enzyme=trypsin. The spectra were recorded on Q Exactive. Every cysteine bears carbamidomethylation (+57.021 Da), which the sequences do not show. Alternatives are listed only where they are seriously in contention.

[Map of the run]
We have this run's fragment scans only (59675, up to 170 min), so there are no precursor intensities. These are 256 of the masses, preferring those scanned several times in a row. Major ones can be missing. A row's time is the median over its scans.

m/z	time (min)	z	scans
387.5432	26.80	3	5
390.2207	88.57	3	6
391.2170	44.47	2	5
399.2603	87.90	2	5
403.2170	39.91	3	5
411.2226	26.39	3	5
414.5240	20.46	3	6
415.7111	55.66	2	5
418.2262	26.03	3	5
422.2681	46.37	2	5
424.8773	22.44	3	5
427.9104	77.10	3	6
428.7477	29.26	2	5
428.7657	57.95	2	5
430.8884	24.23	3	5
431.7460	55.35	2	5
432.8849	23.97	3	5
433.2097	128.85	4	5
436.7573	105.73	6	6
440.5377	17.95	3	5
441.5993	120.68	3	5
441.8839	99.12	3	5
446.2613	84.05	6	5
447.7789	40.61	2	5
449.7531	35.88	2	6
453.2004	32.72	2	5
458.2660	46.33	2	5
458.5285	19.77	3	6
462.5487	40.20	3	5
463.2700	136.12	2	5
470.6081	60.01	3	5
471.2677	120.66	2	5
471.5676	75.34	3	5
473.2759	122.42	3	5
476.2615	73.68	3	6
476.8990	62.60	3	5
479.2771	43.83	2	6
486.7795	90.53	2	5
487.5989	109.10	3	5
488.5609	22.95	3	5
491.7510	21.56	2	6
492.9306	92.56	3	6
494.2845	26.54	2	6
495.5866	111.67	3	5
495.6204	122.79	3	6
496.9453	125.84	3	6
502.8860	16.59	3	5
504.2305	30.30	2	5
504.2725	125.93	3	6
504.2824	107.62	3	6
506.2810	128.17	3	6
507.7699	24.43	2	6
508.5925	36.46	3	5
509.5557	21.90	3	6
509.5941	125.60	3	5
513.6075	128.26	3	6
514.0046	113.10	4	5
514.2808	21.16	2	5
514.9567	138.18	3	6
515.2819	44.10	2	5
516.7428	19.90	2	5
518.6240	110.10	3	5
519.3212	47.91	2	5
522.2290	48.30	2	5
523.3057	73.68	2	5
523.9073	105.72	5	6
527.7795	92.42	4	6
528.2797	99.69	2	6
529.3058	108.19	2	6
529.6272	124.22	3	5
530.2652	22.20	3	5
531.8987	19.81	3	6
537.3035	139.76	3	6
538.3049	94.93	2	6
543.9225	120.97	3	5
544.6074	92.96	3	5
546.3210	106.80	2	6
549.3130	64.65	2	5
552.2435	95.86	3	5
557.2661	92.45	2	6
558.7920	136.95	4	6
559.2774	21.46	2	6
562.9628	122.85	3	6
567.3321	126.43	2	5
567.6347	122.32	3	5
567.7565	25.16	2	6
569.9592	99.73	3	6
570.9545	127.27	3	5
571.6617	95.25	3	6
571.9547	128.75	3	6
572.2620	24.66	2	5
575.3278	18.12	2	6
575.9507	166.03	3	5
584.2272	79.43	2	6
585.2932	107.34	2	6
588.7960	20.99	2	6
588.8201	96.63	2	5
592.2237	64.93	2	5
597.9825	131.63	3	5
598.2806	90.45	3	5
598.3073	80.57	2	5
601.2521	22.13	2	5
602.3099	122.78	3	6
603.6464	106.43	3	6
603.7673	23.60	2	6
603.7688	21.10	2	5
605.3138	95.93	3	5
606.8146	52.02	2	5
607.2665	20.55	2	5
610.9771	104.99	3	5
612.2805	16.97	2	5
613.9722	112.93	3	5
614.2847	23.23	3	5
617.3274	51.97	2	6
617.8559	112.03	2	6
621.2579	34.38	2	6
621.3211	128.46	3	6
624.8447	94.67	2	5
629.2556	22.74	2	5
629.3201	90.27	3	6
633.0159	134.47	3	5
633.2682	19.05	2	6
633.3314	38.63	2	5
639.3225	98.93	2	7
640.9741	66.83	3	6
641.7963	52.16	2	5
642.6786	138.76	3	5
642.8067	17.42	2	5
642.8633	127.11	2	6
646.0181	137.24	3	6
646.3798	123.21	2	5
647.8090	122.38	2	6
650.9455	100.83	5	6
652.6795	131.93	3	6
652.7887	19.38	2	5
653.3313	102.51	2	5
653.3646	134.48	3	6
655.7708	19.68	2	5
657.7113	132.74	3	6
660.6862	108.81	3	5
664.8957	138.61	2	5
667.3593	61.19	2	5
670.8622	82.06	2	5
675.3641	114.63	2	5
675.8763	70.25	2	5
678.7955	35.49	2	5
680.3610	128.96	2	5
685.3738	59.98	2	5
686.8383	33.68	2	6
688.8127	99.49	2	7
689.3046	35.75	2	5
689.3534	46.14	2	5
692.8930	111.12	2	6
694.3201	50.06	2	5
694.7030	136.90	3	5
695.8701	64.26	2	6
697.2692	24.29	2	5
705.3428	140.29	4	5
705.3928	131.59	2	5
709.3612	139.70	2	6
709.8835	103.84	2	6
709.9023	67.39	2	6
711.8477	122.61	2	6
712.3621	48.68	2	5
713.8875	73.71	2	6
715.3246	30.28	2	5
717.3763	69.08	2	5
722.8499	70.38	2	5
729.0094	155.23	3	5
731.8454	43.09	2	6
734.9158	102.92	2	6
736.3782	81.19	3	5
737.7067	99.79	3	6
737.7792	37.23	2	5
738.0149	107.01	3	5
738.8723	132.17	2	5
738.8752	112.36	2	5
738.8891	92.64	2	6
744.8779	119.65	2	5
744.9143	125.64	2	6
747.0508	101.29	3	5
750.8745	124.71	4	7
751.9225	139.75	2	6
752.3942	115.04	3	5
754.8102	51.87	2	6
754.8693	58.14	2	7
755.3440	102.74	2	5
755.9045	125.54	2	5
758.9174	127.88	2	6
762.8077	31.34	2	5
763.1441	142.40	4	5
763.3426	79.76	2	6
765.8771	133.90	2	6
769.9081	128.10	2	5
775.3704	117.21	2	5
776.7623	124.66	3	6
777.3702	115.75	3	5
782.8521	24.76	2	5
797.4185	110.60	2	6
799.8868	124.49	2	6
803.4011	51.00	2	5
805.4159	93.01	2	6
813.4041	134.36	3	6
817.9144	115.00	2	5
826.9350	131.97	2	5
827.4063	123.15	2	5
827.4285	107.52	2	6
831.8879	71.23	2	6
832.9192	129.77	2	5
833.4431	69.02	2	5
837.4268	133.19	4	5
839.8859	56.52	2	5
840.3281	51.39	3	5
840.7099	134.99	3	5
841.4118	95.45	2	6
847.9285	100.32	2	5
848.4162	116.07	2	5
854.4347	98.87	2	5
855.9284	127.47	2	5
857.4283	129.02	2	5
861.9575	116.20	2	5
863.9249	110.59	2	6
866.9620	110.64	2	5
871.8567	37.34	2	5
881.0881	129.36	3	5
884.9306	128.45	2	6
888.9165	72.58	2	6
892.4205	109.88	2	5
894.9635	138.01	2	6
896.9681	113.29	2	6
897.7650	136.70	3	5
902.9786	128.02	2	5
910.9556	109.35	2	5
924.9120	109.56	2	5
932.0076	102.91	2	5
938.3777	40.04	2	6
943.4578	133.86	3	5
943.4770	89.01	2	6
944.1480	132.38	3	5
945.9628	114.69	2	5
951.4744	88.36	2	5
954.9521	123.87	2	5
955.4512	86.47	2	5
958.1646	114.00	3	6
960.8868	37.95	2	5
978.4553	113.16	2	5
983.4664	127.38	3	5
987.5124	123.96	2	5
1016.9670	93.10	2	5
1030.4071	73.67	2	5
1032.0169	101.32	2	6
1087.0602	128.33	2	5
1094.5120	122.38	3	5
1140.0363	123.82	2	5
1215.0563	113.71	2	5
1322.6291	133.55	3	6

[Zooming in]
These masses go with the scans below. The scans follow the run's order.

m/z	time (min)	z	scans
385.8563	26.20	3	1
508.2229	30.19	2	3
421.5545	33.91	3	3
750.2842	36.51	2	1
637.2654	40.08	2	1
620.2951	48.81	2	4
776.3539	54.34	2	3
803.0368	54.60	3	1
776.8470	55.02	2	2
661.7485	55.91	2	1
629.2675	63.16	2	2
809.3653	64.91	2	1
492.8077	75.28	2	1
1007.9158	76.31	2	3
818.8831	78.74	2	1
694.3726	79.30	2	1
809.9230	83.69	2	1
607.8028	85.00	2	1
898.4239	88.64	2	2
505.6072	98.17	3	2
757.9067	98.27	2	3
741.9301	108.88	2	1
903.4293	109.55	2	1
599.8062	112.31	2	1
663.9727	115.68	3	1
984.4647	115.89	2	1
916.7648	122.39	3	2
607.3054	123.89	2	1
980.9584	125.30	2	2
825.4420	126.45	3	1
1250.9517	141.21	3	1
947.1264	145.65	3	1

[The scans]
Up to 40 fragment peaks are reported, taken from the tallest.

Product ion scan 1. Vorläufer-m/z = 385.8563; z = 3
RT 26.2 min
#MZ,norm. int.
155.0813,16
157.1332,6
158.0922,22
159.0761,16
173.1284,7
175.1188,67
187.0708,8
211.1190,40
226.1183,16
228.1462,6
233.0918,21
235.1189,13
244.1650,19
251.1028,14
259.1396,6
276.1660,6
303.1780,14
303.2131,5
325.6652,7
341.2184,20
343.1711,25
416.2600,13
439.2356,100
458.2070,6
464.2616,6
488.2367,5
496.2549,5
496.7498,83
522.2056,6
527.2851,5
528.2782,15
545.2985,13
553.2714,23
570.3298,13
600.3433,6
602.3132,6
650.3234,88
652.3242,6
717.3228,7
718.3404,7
Leading candidate: YDARPGGYTR 99%
Ion assignments: y_1 at 175.1188; y_2 at 276.1660; y_4 at 496.2549; y_5 at 553.2714; y_6 at 650.3234; y_6++ at 325.6652; y_9++ at 496.7498; b_7 at 717.3228; y_1-NH3 at 158.0922; y_2-NH3 at 259.1396; y_9-NH3++ at 488.2367; a_2 at 251.1028; internal PG at 155.0813; internal DA-CO at 159.0761; internal DA at 187.0708; internal AR at 228.1462; internal DAR at 343.1711

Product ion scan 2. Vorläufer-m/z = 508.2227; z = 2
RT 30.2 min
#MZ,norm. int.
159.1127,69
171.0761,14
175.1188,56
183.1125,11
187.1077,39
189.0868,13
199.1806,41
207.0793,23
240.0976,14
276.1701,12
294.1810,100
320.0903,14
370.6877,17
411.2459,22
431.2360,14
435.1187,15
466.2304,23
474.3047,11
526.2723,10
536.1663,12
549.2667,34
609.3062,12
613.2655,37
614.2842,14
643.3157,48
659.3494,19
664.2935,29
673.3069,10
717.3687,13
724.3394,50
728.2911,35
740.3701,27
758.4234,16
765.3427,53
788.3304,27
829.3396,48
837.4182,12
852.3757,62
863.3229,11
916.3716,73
Leading candidate: VSTDM(ox)GDFK 99%
Ion assignments: y_2 at 294.1810; y_4 at 466.2304; y_5 at 613.2655; y_6 at 728.2911; y_7 at 829.3396; y_8 at 916.3716; b_2 at 187.1077; y_2-H2O at 276.1701; y_5-CH4SO at 549.2667; y_6-CH4SO at 664.2935; y_7-CH4SO at 765.3427; y_8-CH4SO at 852.3757; a_2 at 159.1127; internal DM(ox)G at 320.0903; internal DM(ox)GD at 435.1187

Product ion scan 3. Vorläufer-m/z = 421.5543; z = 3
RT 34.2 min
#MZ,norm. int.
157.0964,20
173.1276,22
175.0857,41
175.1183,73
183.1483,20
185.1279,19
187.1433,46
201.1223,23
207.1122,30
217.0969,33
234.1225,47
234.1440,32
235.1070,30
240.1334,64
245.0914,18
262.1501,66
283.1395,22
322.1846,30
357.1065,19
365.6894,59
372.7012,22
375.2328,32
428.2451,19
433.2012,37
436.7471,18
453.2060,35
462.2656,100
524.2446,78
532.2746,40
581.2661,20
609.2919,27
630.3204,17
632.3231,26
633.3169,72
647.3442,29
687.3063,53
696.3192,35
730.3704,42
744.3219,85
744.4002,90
Leading candidate: NFEKPGQSISR 99%
Ion assignments: y_1 at 175.1183; y_2 at 262.1501; y_3 at 375.2328; y_4 at 462.2656; y_6 at 647.3442; y_7 at 744.4002; y_7++ at 372.7012; y_8++ at 436.7471; y_6-NH3 at 630.3204; b_2-NH3 at 245.0914; a_2 at 234.1225; internal PGQ at 283.1395

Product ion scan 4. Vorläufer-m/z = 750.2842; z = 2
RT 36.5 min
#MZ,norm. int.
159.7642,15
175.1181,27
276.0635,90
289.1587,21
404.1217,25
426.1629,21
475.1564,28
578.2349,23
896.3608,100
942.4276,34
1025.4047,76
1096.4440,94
Leading candidate: DCQAEFGNCENR 99%
Ion assignments: y_1 at 175.1181; y_2 at 289.1587; y_4 at 578.2349; y_7 at 896.3608; y_8 at 1025.4047; y_9 at 1096.4440; b_2 at 276.0635; b_3 at 404.1217; b_4 at 475.1564

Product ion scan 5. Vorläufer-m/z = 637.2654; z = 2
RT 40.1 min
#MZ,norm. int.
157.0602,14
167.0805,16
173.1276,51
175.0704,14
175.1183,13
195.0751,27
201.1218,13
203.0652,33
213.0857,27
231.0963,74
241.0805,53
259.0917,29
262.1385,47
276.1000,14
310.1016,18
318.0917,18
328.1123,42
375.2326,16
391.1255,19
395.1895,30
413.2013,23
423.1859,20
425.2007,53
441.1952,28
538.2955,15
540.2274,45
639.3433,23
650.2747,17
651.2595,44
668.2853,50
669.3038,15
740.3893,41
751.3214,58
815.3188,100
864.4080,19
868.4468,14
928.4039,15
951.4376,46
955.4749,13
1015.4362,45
Leading candidate: EESLM(ox)QDYDK 99%
Ion assignments: y_2 at 262.1385; y_3 at 425.2007; y_4 at 540.2274; y_5 at 668.2853; y_6 at 815.3188; y_7 at 928.4039; y_8 at 1015.4362; b_2 at 259.0917; y_5-H2O at 650.2747; y_5-NH3 at 651.2595; y_6-CH4SO at 751.3214; y_7-CH4SO at 864.4080; y_8-CH4SO at 951.4376; b_2-H2O at 241.0805; b_3-H2O at 328.1123; b_4-H2O at 441.1952; a_2 at 231.0963; internal SL-CO at 173.1276; internal SL at 201.1218; internal M(ox)Q at 276.1000; internal M(ox)QD at 391.1255
Likely interfering peptide: SDDSQTTYSIR, 2+, precursor 636.79. Ions: y_1 at 175.1183; b_2 at 203.0652; b_3 at 318.0917; y_3 at 375.2326; y_4 at 538.2955; y_5 at 639.3433; y_6 at 740.3893; y_7 at 868.4468; y_8 at 955.4749

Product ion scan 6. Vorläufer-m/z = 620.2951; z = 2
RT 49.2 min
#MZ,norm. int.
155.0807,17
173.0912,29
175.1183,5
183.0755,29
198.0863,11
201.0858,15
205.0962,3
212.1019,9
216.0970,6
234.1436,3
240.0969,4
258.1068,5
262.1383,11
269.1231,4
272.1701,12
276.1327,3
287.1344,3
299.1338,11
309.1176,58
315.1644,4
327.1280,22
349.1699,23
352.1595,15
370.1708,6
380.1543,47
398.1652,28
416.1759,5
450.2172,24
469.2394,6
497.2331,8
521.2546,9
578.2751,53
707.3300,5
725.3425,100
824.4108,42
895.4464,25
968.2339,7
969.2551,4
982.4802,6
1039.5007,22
Leading candidate: EAGSAVFGATSDK 99%
Ion assignments: y_2 at 262.1383; y_3 at 349.1699; y_4 at 450.2172; y_5 at 521.2546; y_6 at 578.2751; y_7 at 725.3425; y_8 at 824.4108; y_9 at 895.4464; y_10 at 982.4802; y_11 at 1039.5007; b_2 at 201.0858; b_3 at 258.1068; b_5 at 416.1759; y_7-H2O at 707.3300; b_2-H2O at 183.0755; b_3-H2O at 240.0969; b_4-H2O at 327.1280; b_5-H2O at 398.1652; b_6-H2O at 497.2331; a_2 at 173.0912; internal AGS-H2O at 198.0863; internal FG at 205.0962; internal AGS at 216.0970; internal FGA at 276.1327; internal AGSA at 287.1344; internal GSAV at 315.1644

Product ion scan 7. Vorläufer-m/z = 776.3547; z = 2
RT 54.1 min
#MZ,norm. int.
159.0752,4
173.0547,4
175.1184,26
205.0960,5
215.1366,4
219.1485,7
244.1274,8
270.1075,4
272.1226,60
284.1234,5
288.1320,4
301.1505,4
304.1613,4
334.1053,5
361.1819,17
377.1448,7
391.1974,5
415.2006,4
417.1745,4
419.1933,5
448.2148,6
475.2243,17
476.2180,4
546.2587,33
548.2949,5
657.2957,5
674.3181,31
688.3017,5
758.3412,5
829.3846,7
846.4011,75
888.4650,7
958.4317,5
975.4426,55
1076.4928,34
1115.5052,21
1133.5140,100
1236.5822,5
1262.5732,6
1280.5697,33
Leading candidate: GDVFGTEATQANGER 99%
Ion assignments: y_1 at 175.1184; y_2 at 304.1613; y_3 at 361.1819; y_4 at 475.2243; y_5 at 546.2587; y_6 at 674.3181; y_8 at 846.4011; y_9 at 975.4426; y_10 at 1076.4928; y_11 at 1133.5140; y_12 at 1280.5697; b_2 at 173.0547; b_3 at 272.1226; b_4 at 419.1933; b_5 at 476.2180; y_6-NH3 at 657.2957; y_7-NH3 at 758.3412; y_8-NH3 at 829.3846; y_9-NH3 at 958.4317; y_11-H2O at 1115.5052; y_12-H2O at 1262.5732; b_7-H2O at 688.3017; a_3 at 244.1274; a_4 at 391.1974; a_5 at 448.2148; internal GT at 159.0752; internal FG at 205.0960; internal ATQ at 301.1505

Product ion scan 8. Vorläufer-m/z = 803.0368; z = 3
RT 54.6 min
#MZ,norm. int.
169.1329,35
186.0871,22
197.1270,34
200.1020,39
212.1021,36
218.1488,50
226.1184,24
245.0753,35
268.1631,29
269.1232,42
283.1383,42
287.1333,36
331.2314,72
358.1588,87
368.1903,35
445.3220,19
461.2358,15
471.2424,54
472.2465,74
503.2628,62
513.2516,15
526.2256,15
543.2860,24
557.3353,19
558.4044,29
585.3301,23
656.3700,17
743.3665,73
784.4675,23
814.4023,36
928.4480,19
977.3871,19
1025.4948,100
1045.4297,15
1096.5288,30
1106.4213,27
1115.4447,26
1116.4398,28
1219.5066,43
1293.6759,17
Leading candidate: GAAVADDEEEGAPVAPNAPNAAGDAK 90%
Ion assignments: y_2 at 218.1488; y_5 at 461.2358; y_8 at 743.3665; y_9 at 814.4023; y_10 at 928.4480; y_11 at 1025.4948; y_11++ at 513.2516; y_12 at 1096.5288; b_3 at 200.1020; b_12 at 1115.4447; internal GAP at 226.1184; internal APV at 268.1631; internal APN at 283.1383; internal PNAAGD at 526.2256; b_12 isotope at 1116.4398

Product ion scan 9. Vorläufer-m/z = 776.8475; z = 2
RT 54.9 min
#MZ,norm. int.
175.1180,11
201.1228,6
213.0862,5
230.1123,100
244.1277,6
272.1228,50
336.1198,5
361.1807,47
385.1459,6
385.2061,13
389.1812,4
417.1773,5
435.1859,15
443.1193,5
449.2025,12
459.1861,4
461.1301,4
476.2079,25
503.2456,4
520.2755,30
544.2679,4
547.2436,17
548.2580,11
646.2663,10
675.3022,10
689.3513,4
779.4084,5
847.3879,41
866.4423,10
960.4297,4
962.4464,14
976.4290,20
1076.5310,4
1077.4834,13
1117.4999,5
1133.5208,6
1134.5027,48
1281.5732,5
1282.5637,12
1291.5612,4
Relative to scan 7, the neutral mass is about 0.99 Da heavier. The peaks in common include scan 7's b_3, b_5, y_1 and y_3. Shifted by that mass: that scan's y_5 to 547.2436, y_6 to 675.3022, y_8 to 847.3879, y_9 to 976.4290, y_11 to 1134.5027.
Leading candidate: GDVFGTEATQAN(deam)GER 99%
Ion assignments: y_1 at 175.1180; y_3 at 361.1807; y_5 at 547.2436; y_6 at 675.3022; y_8 at 847.3879; y_9 at 976.4290; y_11 at 1134.5027; y_12 at 1281.5732; b_3 at 272.1228; b_5 at 476.2079; b_11 at 1077.4834; y_4-NH3 at 459.1861; a_3 at 244.1277; internal TQ at 230.1123; internal FGTE at 435.1859

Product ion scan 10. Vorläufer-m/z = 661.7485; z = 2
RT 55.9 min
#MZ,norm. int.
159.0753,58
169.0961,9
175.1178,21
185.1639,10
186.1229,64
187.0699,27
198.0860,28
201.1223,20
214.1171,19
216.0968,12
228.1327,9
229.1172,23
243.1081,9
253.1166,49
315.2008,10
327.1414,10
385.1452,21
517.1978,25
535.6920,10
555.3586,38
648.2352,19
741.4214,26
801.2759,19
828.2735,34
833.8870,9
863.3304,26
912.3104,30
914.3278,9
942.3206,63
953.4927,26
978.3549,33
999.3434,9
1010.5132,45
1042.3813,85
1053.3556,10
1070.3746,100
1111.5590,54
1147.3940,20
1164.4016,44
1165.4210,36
Leading candidate: no confident match

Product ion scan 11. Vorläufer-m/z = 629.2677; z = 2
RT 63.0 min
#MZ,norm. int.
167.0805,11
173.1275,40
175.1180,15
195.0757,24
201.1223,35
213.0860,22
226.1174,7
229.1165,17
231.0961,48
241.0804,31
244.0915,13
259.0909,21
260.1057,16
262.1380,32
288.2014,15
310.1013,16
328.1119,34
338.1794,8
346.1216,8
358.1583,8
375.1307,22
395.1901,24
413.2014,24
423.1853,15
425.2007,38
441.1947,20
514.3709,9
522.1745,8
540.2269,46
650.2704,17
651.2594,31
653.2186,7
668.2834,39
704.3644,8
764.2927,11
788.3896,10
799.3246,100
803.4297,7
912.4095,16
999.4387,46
Compared with scan 5, this peptide measures about 16.00 Da lighter. Recurring here: that scan's b_2, y_2, y_3, y_4 and y_5. Moved by the same mass: that scan's y_6 to 799.3246, y_7 to 912.4095, y_8 to 999.4387.
Leading candidate: EESLMQDYDK 99%
Ion assignments: y_2 at 262.1380; y_3 at 425.2007; y_4 at 540.2269; y_5 at 668.2834; y_6 at 799.3246; y_7 at 912.4095; y_8 at 999.4387; b_2 at 259.0909; b_3 at 346.1216; y_5-H2O at 650.2704; y_5-NH3 at 651.2594; b_2-H2O at 241.0804; b_3-H2O at 328.1119; b_4-H2O at 441.1947; a_2 at 231.0961; internal SL-CO at 173.1275; internal SL at 201.1223; internal QD at 244.0915; internal MQ at 260.1057; internal MQD at 375.1307

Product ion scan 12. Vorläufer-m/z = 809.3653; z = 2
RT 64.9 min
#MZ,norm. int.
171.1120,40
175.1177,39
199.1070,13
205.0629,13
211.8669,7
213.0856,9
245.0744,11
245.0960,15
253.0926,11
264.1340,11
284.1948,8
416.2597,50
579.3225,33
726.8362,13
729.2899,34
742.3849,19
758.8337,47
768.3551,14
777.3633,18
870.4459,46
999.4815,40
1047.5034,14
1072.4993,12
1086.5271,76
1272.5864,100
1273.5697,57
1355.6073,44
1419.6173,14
Leading candidate: TPM(ox)GESEQYYGALR 99%
Ion assignments: y_1 at 175.1177; y_4 at 416.2597; y_5 at 579.3225; y_6 at 742.3849; y_7 at 870.4459; y_8 at 999.4815; y_9 at 1086.5271; y_11 at 1272.5864; y_12 at 1419.6173; y_13++ at 758.8337; b_2 at 199.1070; y_13-CH4SO++ at 726.8362; a_2 at 171.1120; precursor-CH4SO++ at 777.3633; internal M(ox)G at 205.0629; internal PM(ox) at 245.0960

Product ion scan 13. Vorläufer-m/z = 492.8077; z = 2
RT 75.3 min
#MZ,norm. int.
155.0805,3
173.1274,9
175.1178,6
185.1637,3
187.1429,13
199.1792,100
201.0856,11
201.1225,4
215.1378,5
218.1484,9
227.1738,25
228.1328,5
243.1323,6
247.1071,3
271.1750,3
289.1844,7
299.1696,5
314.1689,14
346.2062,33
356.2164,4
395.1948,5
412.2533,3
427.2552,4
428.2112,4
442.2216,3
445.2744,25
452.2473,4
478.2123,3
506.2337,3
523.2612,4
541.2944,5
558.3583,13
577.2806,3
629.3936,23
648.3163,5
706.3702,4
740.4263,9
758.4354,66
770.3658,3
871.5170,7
Leading candidate: LIEAIVGAAK 99%
Ion assignments: y_2 at 218.1484; y_3 at 289.1844; y_4 at 346.2062; y_5 at 445.2744; y_6 at 558.3583; y_7 at 629.3936; y_8 at 758.4354; y_9 at 871.5170; b_2 at 227.1738; b_3 at 356.2164; b_4 at 427.2552; y_2-NH3 at 201.1225; y_3-H2O at 271.1750; y_8-H2O at 740.4263; a_2 at 199.1792; internal EA at 201.0856; internal IE-CO at 215.1378; internal VGA at 228.1328; internal IE at 243.1323; internal VGAA at 299.1696; internal IEA at 314.1689

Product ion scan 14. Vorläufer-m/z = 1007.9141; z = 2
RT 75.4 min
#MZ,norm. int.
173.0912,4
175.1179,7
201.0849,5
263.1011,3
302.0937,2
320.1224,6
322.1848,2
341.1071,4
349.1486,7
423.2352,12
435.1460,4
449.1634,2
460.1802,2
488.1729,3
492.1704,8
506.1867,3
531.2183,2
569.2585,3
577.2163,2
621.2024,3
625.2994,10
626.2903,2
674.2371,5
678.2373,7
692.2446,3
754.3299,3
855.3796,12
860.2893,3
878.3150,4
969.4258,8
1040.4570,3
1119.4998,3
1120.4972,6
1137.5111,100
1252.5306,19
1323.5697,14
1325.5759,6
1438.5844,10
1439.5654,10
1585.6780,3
Leading candidate: AEGN(deam)GFDADPANTESDTFR 95%
Ion assignments: y_1 at 175.1179; y_2 at 322.1848; y_3 at 423.2352; y_5 at 625.2994; y_6 at 754.3299; y_7 at 855.3796; y_8 at 969.4258; y_9 at 1040.4570; y_10 at 1137.5111; y_10++ at 569.2585; y_11 at 1252.5306; y_12 at 1323.5697; y_13 at 1438.5844; y_14 at 1585.6780; b_2 at 201.0849; b_6 at 577.2163; b_7 at 692.2446; b_9 at 878.3150; y_10-H2O at 1119.4998; y_10-NH3 at 1120.4972; b_7-H2O at 674.2371; b_9-H2O at 860.2893; a_2 at 173.0912; internal FD at 263.1011; internal EGN(deam) at 302.0937; internal N(deam)GF at 320.1224; internal N(deam)GFD at 435.1460; internal FDAD at 449.1634

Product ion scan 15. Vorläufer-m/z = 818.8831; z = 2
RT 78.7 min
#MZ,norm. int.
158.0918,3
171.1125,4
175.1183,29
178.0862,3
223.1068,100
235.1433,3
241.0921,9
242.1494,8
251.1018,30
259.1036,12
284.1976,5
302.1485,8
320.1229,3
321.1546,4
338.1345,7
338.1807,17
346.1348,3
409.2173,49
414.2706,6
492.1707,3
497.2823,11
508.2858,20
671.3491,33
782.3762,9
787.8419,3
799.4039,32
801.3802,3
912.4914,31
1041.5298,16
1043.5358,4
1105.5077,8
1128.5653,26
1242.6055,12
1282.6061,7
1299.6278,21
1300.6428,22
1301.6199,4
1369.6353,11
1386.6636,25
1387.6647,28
Leading candidate: SYSGNSELQYVAYR 99%
Ion assignments: y_1 at 175.1183; y_2 at 338.1807; y_3 at 409.2173; y_4 at 508.2858; y_5 at 671.3491; y_6 at 799.4039; y_7 at 912.4914; y_8 at 1041.5298; y_9 at 1128.5653; y_10 at 1242.6055; y_11 at 1299.6278; y_12 at 1386.6636; b_2 at 251.1018; b_3 at 338.1345; y_1-NH3 at 158.0918; y_2-NH3 at 321.1546; y_6-NH3 at 782.3762; y_11-NH3 at 1282.6061; y_12-NH3 at 1369.6353; b_3-H2O at 320.1229; b_5-NH3 at 492.1707; a_2 at 223.1068; internal VA at 171.1125; internal SGN-H2O at 241.0921; internal LQ at 242.1494; internal SGN at 259.1036; internal SGNS at 346.1348; y_12 isotope at 1387.6647

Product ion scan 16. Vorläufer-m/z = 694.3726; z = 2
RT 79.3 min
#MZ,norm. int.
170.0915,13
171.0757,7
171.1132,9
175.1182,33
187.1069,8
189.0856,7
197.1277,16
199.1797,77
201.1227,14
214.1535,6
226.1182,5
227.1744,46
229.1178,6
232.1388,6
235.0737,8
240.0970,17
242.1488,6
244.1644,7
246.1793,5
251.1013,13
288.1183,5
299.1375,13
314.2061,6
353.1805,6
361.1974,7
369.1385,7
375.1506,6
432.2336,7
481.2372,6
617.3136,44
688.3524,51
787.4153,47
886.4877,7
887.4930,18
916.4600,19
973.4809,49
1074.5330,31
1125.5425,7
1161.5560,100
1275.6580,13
Leading candidate: ILSTGEVAGQAWR 99%
Ion assignments: y_1 at 175.1182; y_2 at 361.1974; y_3 at 432.2336; y_5 at 617.3136; y_6 at 688.3524; y_7 at 787.4153; y_8 at 916.4600; y_9 at 973.4809; y_10 at 1074.5330; y_11 at 1161.5560; b_2 at 227.1744; b_3 at 314.2061; a_2 at 199.1797; internal ST-H2O at 171.0757; internal VA at 171.1132; internal ST at 189.0856; internal LS at 201.1227; internal EV at 229.1178; internal TGE at 288.1183; internal STGE at 375.1506

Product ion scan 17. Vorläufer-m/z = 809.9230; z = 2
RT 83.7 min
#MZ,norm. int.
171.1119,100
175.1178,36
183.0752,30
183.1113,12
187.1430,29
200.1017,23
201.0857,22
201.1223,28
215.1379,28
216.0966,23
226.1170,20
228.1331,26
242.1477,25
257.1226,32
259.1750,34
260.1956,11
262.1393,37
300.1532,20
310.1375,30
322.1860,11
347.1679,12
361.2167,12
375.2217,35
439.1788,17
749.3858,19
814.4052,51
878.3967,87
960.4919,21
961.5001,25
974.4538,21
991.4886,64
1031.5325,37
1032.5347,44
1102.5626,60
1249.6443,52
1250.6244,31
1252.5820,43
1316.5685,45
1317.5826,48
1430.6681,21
Leading candidate: LGAQFAANEQTIIDK 99%
Ion assignments: y_2 at 262.1393; y_3 at 375.2217; y_8 at 960.4919; y_9 at 1031.5325; y_10 at 1102.5626; y_11 at 1249.6443; b_2 at 171.1119; b_3 at 242.1477; internal GAQ at 257.1226; internal AQF at 347.1679; y_8 isotope at 961.5001; y_9 isotope at 1032.5347

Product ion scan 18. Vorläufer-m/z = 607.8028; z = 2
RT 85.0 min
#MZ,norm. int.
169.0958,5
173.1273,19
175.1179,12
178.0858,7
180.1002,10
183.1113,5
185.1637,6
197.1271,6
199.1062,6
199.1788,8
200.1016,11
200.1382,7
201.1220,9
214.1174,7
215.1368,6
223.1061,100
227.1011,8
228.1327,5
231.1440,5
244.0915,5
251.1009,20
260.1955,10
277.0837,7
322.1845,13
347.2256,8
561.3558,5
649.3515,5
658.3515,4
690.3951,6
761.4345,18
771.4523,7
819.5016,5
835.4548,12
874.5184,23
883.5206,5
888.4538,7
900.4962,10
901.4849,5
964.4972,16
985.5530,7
Leading candidate: SYESVM(ox)ELIK 90%
Ion assignments: y_2 at 260.1955; y_5 at 649.3515; y_7 at 835.4548; y_8 at 964.4972; b_2 at 251.1009; y_7-CH4SO at 771.4523; y_8-CH4SO at 900.4962; a_2 at 223.1061

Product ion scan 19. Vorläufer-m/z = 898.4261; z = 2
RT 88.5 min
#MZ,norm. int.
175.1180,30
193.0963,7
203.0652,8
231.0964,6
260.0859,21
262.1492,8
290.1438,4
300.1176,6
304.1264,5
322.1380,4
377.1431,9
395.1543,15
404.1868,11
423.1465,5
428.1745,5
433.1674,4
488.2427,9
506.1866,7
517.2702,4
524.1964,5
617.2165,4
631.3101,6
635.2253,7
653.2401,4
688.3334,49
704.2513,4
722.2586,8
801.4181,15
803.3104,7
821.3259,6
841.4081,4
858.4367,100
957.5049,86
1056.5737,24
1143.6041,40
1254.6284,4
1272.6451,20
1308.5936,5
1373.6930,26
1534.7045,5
Leading candidate: SDGYTESVVGLGNINDR 99%
Ion assignments: y_1 at 175.1180; y_2 at 290.1438; y_3 at 404.1868; y_4 at 517.2702; y_5 at 631.3101; y_6 at 688.3334; y_7 at 801.4181; y_8 at 858.4367; y_9 at 957.5049; y_10 at 1056.5737; y_11 at 1143.6041; y_12 at 1272.6451; y_13 at 1373.6930; b_2 at 203.0652; b_3 at 260.0859; b_4 at 423.1465; b_5 at 524.1964; b_6 at 653.2401; y_8-NH3 at 841.4081; y_12-H2O at 1254.6284; b_5-H2O at 506.1866; b_6-H2O at 635.2253; b_7-H2O at 722.2586; b_8-H2O at 821.3259; a_4 at 395.1543; internal TE at 231.0964; internal GYT-H2O at 304.1264; internal GYT at 322.1380

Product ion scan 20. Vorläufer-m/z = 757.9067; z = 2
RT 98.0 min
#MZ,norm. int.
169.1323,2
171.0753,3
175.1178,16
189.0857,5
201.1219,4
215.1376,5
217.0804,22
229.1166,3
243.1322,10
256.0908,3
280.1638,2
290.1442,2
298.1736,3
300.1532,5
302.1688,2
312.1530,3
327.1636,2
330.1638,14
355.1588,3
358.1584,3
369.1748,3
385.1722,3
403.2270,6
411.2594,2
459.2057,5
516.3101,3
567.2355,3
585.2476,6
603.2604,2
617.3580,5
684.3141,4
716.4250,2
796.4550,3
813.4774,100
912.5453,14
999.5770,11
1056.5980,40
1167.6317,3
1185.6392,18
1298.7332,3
Leading candidate: TDLEGSVPVTIIDR 99%
Ion assignments: y_1 at 175.1178; y_2 at 290.1442; y_3 at 403.2270; y_4 at 516.3101; y_5 at 617.3580; y_6 at 716.4250; y_7 at 813.4774; y_8 at 912.5453; y_9 at 999.5770; y_10 at 1056.5980; y_11 at 1185.6392; y_12 at 1298.7332; b_2 at 217.0804; b_3 at 330.1638; b_4 at 459.2057; b_6 at 603.2604; y_7-NH3 at 796.4550; y_11-H2O at 1167.6317; b_3-H2O at 312.1530; b_6-H2O at 585.2476; b_7-H2O at 684.3141; a_2 at 189.0857; a_3 at 302.1688; internal VT at 201.1219; internal TI at 215.1376; internal DL at 229.1166; internal LE at 243.1322; internal PVT-H2O at 280.1638; internal PVT at 298.1736; internal LEG at 300.1532; internal DLE at 358.1584; internal PVTI at 411.2594

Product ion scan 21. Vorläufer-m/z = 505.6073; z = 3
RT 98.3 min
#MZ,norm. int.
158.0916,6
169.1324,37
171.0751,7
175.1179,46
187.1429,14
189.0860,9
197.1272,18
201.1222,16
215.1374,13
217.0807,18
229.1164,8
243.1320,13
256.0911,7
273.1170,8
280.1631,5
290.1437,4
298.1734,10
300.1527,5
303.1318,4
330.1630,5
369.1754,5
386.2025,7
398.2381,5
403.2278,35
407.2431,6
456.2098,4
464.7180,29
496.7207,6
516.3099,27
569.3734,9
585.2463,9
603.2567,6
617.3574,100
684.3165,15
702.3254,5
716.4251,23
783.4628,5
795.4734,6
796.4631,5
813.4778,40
The same neutral mass as scan 20, at another charge and at about the same time. The peaks in common include scan 20's b_6, y_1, y_2, y_3, y_4, y_5, y_6 and y_7.
Leading candidate: TDLEGSVPVTIIDR 99%
Ion assignments: y_1 at 175.1179; y_2 at 290.1437; y_3 at 403.2278; y_4 at 516.3099; y_5 at 617.3574; y_6 at 716.4251; y_7 at 813.4778; y_7++ at 407.2431; b_2 at 217.0807; b_3 at 330.1630; b_6 at 603.2567; b_7 at 702.3254; y_1-NH3 at 158.0916; y_2-NH3 at 273.1170; y_3-NH3 at 386.2025; y_7-H2O at 795.4734; y_7-H2O++ at 398.2381; b_6-H2O at 585.2463; b_7-H2O at 684.3165; a_2 at 189.0860; internal VP-CO at 169.1324; internal TI-CO at 187.1429; internal VP at 197.1272; internal VT at 201.1222; internal TI at 215.1374; internal DL at 229.1164; internal LE at 243.1320; internal PVT-H2O at 280.1631; internal PVT at 298.1734; internal LEG at 300.1527

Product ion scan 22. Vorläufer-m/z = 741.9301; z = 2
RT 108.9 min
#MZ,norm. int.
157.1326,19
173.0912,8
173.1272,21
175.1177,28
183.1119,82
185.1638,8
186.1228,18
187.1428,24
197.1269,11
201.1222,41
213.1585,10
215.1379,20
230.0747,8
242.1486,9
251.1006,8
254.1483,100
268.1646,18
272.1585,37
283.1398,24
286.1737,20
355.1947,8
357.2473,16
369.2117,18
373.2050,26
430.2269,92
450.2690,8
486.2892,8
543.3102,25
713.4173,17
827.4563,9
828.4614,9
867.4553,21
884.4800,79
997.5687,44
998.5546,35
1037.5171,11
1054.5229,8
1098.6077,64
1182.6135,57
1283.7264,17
Leading candidate: VTALTLGNGLLGPEK 99%
Ion assignments: y_3 at 373.2050; y_4 at 430.2269; y_5 at 543.3102; y_7 at 713.4173; y_9 at 884.4800; y_10 at 997.5687; y_11 at 1098.6077; b_2 at 201.1222; b_3 at 272.1585; b_5 at 486.2892; b_9 at 827.4563; y_3-H2O at 355.1947; y_9-NH3 at 867.4553; b_2-H2O at 183.1119; b_3-H2O at 254.1483; a_2 at 173.1272; internal TA at 173.0912; internal LT-CO at 187.1428; internal LT-H2O at 197.1269; internal LT at 215.1379; internal LGP at 268.1646; internal TAL at 286.1737; b_9 isotope at 828.4614

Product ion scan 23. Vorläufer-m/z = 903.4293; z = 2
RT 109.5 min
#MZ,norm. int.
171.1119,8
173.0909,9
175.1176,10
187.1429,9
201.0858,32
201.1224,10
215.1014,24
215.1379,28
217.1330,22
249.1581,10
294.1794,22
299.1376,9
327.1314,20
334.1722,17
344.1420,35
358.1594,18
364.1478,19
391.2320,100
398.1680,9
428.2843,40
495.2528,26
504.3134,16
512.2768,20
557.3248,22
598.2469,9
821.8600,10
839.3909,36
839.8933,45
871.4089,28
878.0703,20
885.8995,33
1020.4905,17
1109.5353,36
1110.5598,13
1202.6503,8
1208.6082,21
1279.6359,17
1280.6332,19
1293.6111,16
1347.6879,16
Leading candidate: AEYYAVTDTEALNAFK 90%
Ion assignments: y_2 at 294.1794; y_10 at 1109.5353; y_11 at 1208.6082; y_12 at 1279.6359; b_2 at 201.0858; b_3 at 364.1478; b_5 at 598.2469; a_2 at 173.0909; y_12 isotope at 1280.6332

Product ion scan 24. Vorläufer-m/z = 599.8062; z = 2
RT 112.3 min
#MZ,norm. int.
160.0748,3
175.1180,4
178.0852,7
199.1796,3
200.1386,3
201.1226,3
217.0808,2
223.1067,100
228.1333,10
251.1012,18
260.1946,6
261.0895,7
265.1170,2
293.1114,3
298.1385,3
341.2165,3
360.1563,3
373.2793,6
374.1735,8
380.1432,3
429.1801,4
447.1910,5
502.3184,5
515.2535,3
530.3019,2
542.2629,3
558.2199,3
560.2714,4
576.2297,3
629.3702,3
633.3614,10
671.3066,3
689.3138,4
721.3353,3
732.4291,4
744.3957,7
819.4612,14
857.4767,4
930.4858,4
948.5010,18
Against scan 18, this peptide measures about 15.99 Da lighter. The peaks in common include scan 18's b_2 and y_2. Moved by the same mass: scan 18's y_5 to 633.3614, y_7 to 819.4612, y_8 to 948.5010.
Leading candidate: SYESVMELIK 99%
Ion assignments: y_2 at 260.1946; y_3 at 373.2793; y_4 at 502.3184; y_5 at 633.3614; y_6 at 732.4291; y_7 at 819.4612; y_8 at 948.5010; b_2 at 251.1012; b_3 at 380.1432; y_8-H2O at 930.4858; a_2 at 223.1067; internal ES at 217.0808; internal ME at 261.0895; internal YE-CO at 265.1170; internal YE at 293.1114; internal VME at 360.1563; internal MEL at 374.1735; internal ESVM at 447.1910

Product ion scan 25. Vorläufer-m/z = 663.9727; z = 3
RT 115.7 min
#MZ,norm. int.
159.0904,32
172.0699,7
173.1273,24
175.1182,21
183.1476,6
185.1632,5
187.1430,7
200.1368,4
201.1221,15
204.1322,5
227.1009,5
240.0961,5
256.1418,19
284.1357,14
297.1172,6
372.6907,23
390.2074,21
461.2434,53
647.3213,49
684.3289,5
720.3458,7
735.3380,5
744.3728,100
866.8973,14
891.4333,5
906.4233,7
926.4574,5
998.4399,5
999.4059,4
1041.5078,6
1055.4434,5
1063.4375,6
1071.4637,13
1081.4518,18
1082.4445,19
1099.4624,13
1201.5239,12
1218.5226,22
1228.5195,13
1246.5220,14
Leading candidate: EQGLNYEAATFPWAASGR + a sodium ion in place of a proton (+21.982 Da) (site open) 40%
Ion assignments: y_1 at 175.1182; y_4 at 390.2074; y_5 at 461.2434; y_6 at 647.3213; y_7 at 744.3728; y_7++ at 372.6907; y_8 at 891.4333; y_16++ at 866.8973; b_10 at 1099.4624; b_11 at 1246.5220; b_2-H2O at 240.0961; b_3-H2O at 297.1172; b_10-H2O at 1081.4518; b_10-NH3 at 1082.4445; b_11-H2O at 1228.5195; a_10 at 1071.4637; internal PW-CO at 256.1418; internal PW at 284.1357; imm W at 159.0904

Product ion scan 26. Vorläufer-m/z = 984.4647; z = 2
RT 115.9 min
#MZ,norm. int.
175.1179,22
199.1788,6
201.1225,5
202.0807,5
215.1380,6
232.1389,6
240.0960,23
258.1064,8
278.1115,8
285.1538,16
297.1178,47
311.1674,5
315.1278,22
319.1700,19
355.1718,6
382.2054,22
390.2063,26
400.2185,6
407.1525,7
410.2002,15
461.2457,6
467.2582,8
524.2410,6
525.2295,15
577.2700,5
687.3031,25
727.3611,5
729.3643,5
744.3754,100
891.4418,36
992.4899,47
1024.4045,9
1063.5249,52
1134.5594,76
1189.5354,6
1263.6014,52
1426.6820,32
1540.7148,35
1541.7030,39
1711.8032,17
Leading candidate: EQGLNYEAATFPWAASGR 99%
Ion assignments: y_1 at 175.1179; y_2 at 232.1389; y_3 at 319.1700; y_4 at 390.2063; y_5 at 461.2457; y_7 at 744.3754; y_8 at 891.4418; y_9 at 992.4899; y_10 at 1063.5249; y_11 at 1134.5594; y_12 at 1263.6014; y_14 at 1540.7148; b_2 at 258.1064; b_3 at 315.1278; b_2-H2O at 240.0960; b_3-H2O at 297.1178; b_4-H2O at 410.2002; b_5-H2O at 524.2410; b_5-NH3 at 525.2295; b_6-H2O at 687.3031; internal NY at 278.1115; internal GLN at 285.1538; internal PWA at 355.1718; internal NYE at 407.1525

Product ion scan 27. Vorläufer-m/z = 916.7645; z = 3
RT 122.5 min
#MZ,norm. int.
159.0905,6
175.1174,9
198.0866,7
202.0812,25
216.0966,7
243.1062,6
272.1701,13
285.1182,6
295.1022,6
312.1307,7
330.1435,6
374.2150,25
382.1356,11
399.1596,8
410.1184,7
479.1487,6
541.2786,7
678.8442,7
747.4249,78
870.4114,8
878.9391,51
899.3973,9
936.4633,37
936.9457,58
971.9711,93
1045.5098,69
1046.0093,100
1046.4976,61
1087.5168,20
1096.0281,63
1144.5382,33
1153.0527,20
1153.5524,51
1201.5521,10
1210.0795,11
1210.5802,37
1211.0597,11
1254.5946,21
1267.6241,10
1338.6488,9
Leading candidate: GANSNNTFADNSSIAGFFADGVYRPR 90%
Ion assignments: y_1 at 175.1174; y_2 at 272.1701; y_6 at 747.4249; y_6++ at 374.2150; y_16++ at 878.9391; y_17++ at 936.4633; y_18++ at 971.9711; y_19++ at 1045.5098; y_20++ at 1096.0281; y_21++ at 1153.0527; y_22++ at 1210.0795; b_3 at 243.1062; b_4 at 330.1435; y_10-NH3 at 1210.5802; y_11-NH3 at 1267.6241; y_12-NH3 at 1338.6488; y_16-NH3++ at 870.4114; y_20-NH3++ at 1087.5168; y_21-NH3++ at 1144.5382; y_22-NH3++ at 1201.5521; b_4-H2O at 312.1307; internal NT-H2O at 198.0866; internal NS at 202.0812; internal NT at 216.0966; y_19++ isotope at 1046.0093; y_21++ isotope at 1153.5524

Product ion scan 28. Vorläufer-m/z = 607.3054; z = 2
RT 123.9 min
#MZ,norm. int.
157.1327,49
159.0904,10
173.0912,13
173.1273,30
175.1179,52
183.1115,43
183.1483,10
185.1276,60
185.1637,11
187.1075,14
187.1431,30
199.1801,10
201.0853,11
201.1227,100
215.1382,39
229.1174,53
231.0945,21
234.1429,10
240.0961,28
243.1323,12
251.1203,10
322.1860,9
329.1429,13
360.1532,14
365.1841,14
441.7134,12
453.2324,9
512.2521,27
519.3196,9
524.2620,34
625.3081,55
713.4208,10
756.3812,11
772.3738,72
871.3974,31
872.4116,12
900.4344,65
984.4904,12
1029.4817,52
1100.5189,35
Leading candidate: EVIDLMFMSK picked at isotope +1 98%
Ion assignments: y_2 at 234.1429; y_3 at 365.1841; y_4 at 512.2521; y_6 at 756.3812; y_7 at 871.3974; y_8 at 984.4904; b_2 at 229.1174; a_2 at 201.1227

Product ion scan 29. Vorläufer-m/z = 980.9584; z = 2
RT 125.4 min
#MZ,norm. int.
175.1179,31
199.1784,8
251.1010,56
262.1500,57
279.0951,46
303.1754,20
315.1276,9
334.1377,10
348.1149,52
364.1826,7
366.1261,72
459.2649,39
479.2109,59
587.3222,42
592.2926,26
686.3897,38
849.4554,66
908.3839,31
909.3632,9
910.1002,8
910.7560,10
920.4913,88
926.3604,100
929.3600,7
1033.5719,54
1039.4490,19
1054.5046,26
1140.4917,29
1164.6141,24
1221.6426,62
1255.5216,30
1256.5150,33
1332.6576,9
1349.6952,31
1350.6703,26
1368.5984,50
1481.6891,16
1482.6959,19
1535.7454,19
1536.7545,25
Leading candidate: DYFGEQGMLAYVQGVQR 90%
Ion assignments: y_1 at 175.1179; y_2 at 303.1754; y_4 at 459.2649; y_5 at 587.3222; y_6 at 686.3897; y_7 at 849.4554; y_8 at 920.4913; y_9 at 1033.5719; y_10 at 1164.6141; y_11 at 1221.6426; y_12 at 1349.6952; y_14 at 1535.7454; b_2 at 279.0951; y_12-NH3 at 1332.6576; a_2 at 251.1010; internal GEQ at 315.1276; internal FGE at 334.1377; y_14 isotope at 1536.7545

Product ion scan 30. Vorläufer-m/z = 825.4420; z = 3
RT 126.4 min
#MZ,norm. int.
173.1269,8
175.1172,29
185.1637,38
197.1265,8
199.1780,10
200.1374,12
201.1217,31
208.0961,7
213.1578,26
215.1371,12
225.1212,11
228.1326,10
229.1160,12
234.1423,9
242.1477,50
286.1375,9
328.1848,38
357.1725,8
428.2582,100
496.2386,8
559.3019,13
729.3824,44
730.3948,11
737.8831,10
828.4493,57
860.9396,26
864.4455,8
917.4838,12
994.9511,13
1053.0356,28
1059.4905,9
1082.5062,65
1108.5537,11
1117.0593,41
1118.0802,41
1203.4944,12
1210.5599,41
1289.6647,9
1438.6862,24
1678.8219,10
Leading candidate: unassigned

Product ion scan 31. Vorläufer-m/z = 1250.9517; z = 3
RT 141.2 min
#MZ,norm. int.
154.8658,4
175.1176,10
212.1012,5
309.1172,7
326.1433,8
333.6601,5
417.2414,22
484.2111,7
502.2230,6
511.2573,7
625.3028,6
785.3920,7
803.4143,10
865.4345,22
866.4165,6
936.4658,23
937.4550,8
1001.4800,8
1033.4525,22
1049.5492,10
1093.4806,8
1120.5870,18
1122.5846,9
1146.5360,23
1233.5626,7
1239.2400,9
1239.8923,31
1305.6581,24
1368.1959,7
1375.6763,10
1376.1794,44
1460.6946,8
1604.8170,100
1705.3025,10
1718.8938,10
Leading candidate: GAGSAGTTDIAVPIYHNNMYLPTTGQALAGYLDIER 90%
Ion assignments: y_1 at 175.1176; y_3 at 417.2414; y_7 at 865.4345; y_8 at 936.4658; y_9 at 1049.5492; y_10 at 1120.5870; y_12 at 1305.6581; y_15 at 1604.8170; y_24++ at 1375.6763; b_7 at 502.2230; b_12 at 1001.4800; b_5-H2O at 326.1433; b_7-H2O at 484.2111; internal PIYH at 511.2573; internal PIYHN at 625.3028

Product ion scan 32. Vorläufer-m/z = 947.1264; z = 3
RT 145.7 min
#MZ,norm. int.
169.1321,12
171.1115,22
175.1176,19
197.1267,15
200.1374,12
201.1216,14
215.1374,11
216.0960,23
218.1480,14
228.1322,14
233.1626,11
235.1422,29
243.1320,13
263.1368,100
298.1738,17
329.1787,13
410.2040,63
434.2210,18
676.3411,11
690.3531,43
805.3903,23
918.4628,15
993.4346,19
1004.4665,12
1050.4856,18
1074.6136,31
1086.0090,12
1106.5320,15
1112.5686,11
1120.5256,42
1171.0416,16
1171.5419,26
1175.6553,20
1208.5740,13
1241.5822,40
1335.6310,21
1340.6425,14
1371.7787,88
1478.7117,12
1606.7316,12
Leading candidate: GITNLELLAEQGTDEISDIEELSEAK plus a sodium ion in place of a proton (+21.982 Da), site not determined 40%
Ion assignments: y_2 at 218.1480; y_4 at 434.2210; y_6 at 676.3411; y_7 at 805.3903; y_8 at 918.4628; y_10 at 1120.5256; y_18++ at 993.4346; y_20++ at 1106.5320; y_21++ at 1171.0416; b_2 at 171.1115; b_15 at 1606.7316; y_2-H2O at 200.1374; y_2-NH3 at 201.1216; y_3-H2O at 329.1787; y_21++ isotope at 1171.5419

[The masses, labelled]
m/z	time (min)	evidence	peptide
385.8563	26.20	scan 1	YDARPGGYTR
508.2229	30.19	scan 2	VSTDM(ox)GDFK
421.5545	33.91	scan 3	NFEKPGQSISR
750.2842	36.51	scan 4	DCQAEFGNCENR
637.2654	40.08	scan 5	EESLM(ox)QDYDK
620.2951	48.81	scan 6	EAGSAVFGATSDK
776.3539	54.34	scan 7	GDVFGTEATQANGER
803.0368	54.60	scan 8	GAAVADDEEEGAPVAPNAPNAAGDAK
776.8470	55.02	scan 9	GDVFGTEATQAN(deam)GER
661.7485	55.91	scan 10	unlabelled
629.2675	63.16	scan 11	EESLMQDYDK
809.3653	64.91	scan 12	TPM(ox)GESEQYYGALR
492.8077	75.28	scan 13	LIEAIVGAAK
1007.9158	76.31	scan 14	AEGN(deam)GFDADPANTESDTFR
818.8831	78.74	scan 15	SYSGNSELQYVAYR
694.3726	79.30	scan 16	ILSTGEVAGQAWR
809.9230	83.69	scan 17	LGAQFAANEQTIIDK
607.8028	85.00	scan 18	SYESVM(ox)ELIK
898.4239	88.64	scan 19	SDGYTESVVGLGNINDR
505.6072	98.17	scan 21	TDLEGSVPVTIIDR
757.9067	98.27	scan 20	TDLEGSVPVTIIDR
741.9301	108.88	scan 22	VTALTLGNGLLGPEK
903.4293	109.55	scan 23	AEYYAVTDTEALNAFK
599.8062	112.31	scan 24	SYESVMELIK
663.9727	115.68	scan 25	EQGLNYEAATFPWAASGR with a sodium ion in place of a proton (+21.982 Da) (unlocalised) (only a guess)
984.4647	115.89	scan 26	EQGLNYEAATFPWAASGR
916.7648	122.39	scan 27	GANSNNTFADNSSIAGFFADGVYRPR
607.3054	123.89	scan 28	EVIDLMFMSK picked at isotope +1
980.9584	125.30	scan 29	DYFGEQGMLAYVQGVQR
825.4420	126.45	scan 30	unlabelled
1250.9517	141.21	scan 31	GAGSAGTTDIAVPIYHNNMYLPTTGQALAGYLDIER
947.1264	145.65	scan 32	GITNLELLAEQGTDEISDIEELSEAK with a sodium ion in place of a proton (+21.982 Da); the site is not settled (only a guess)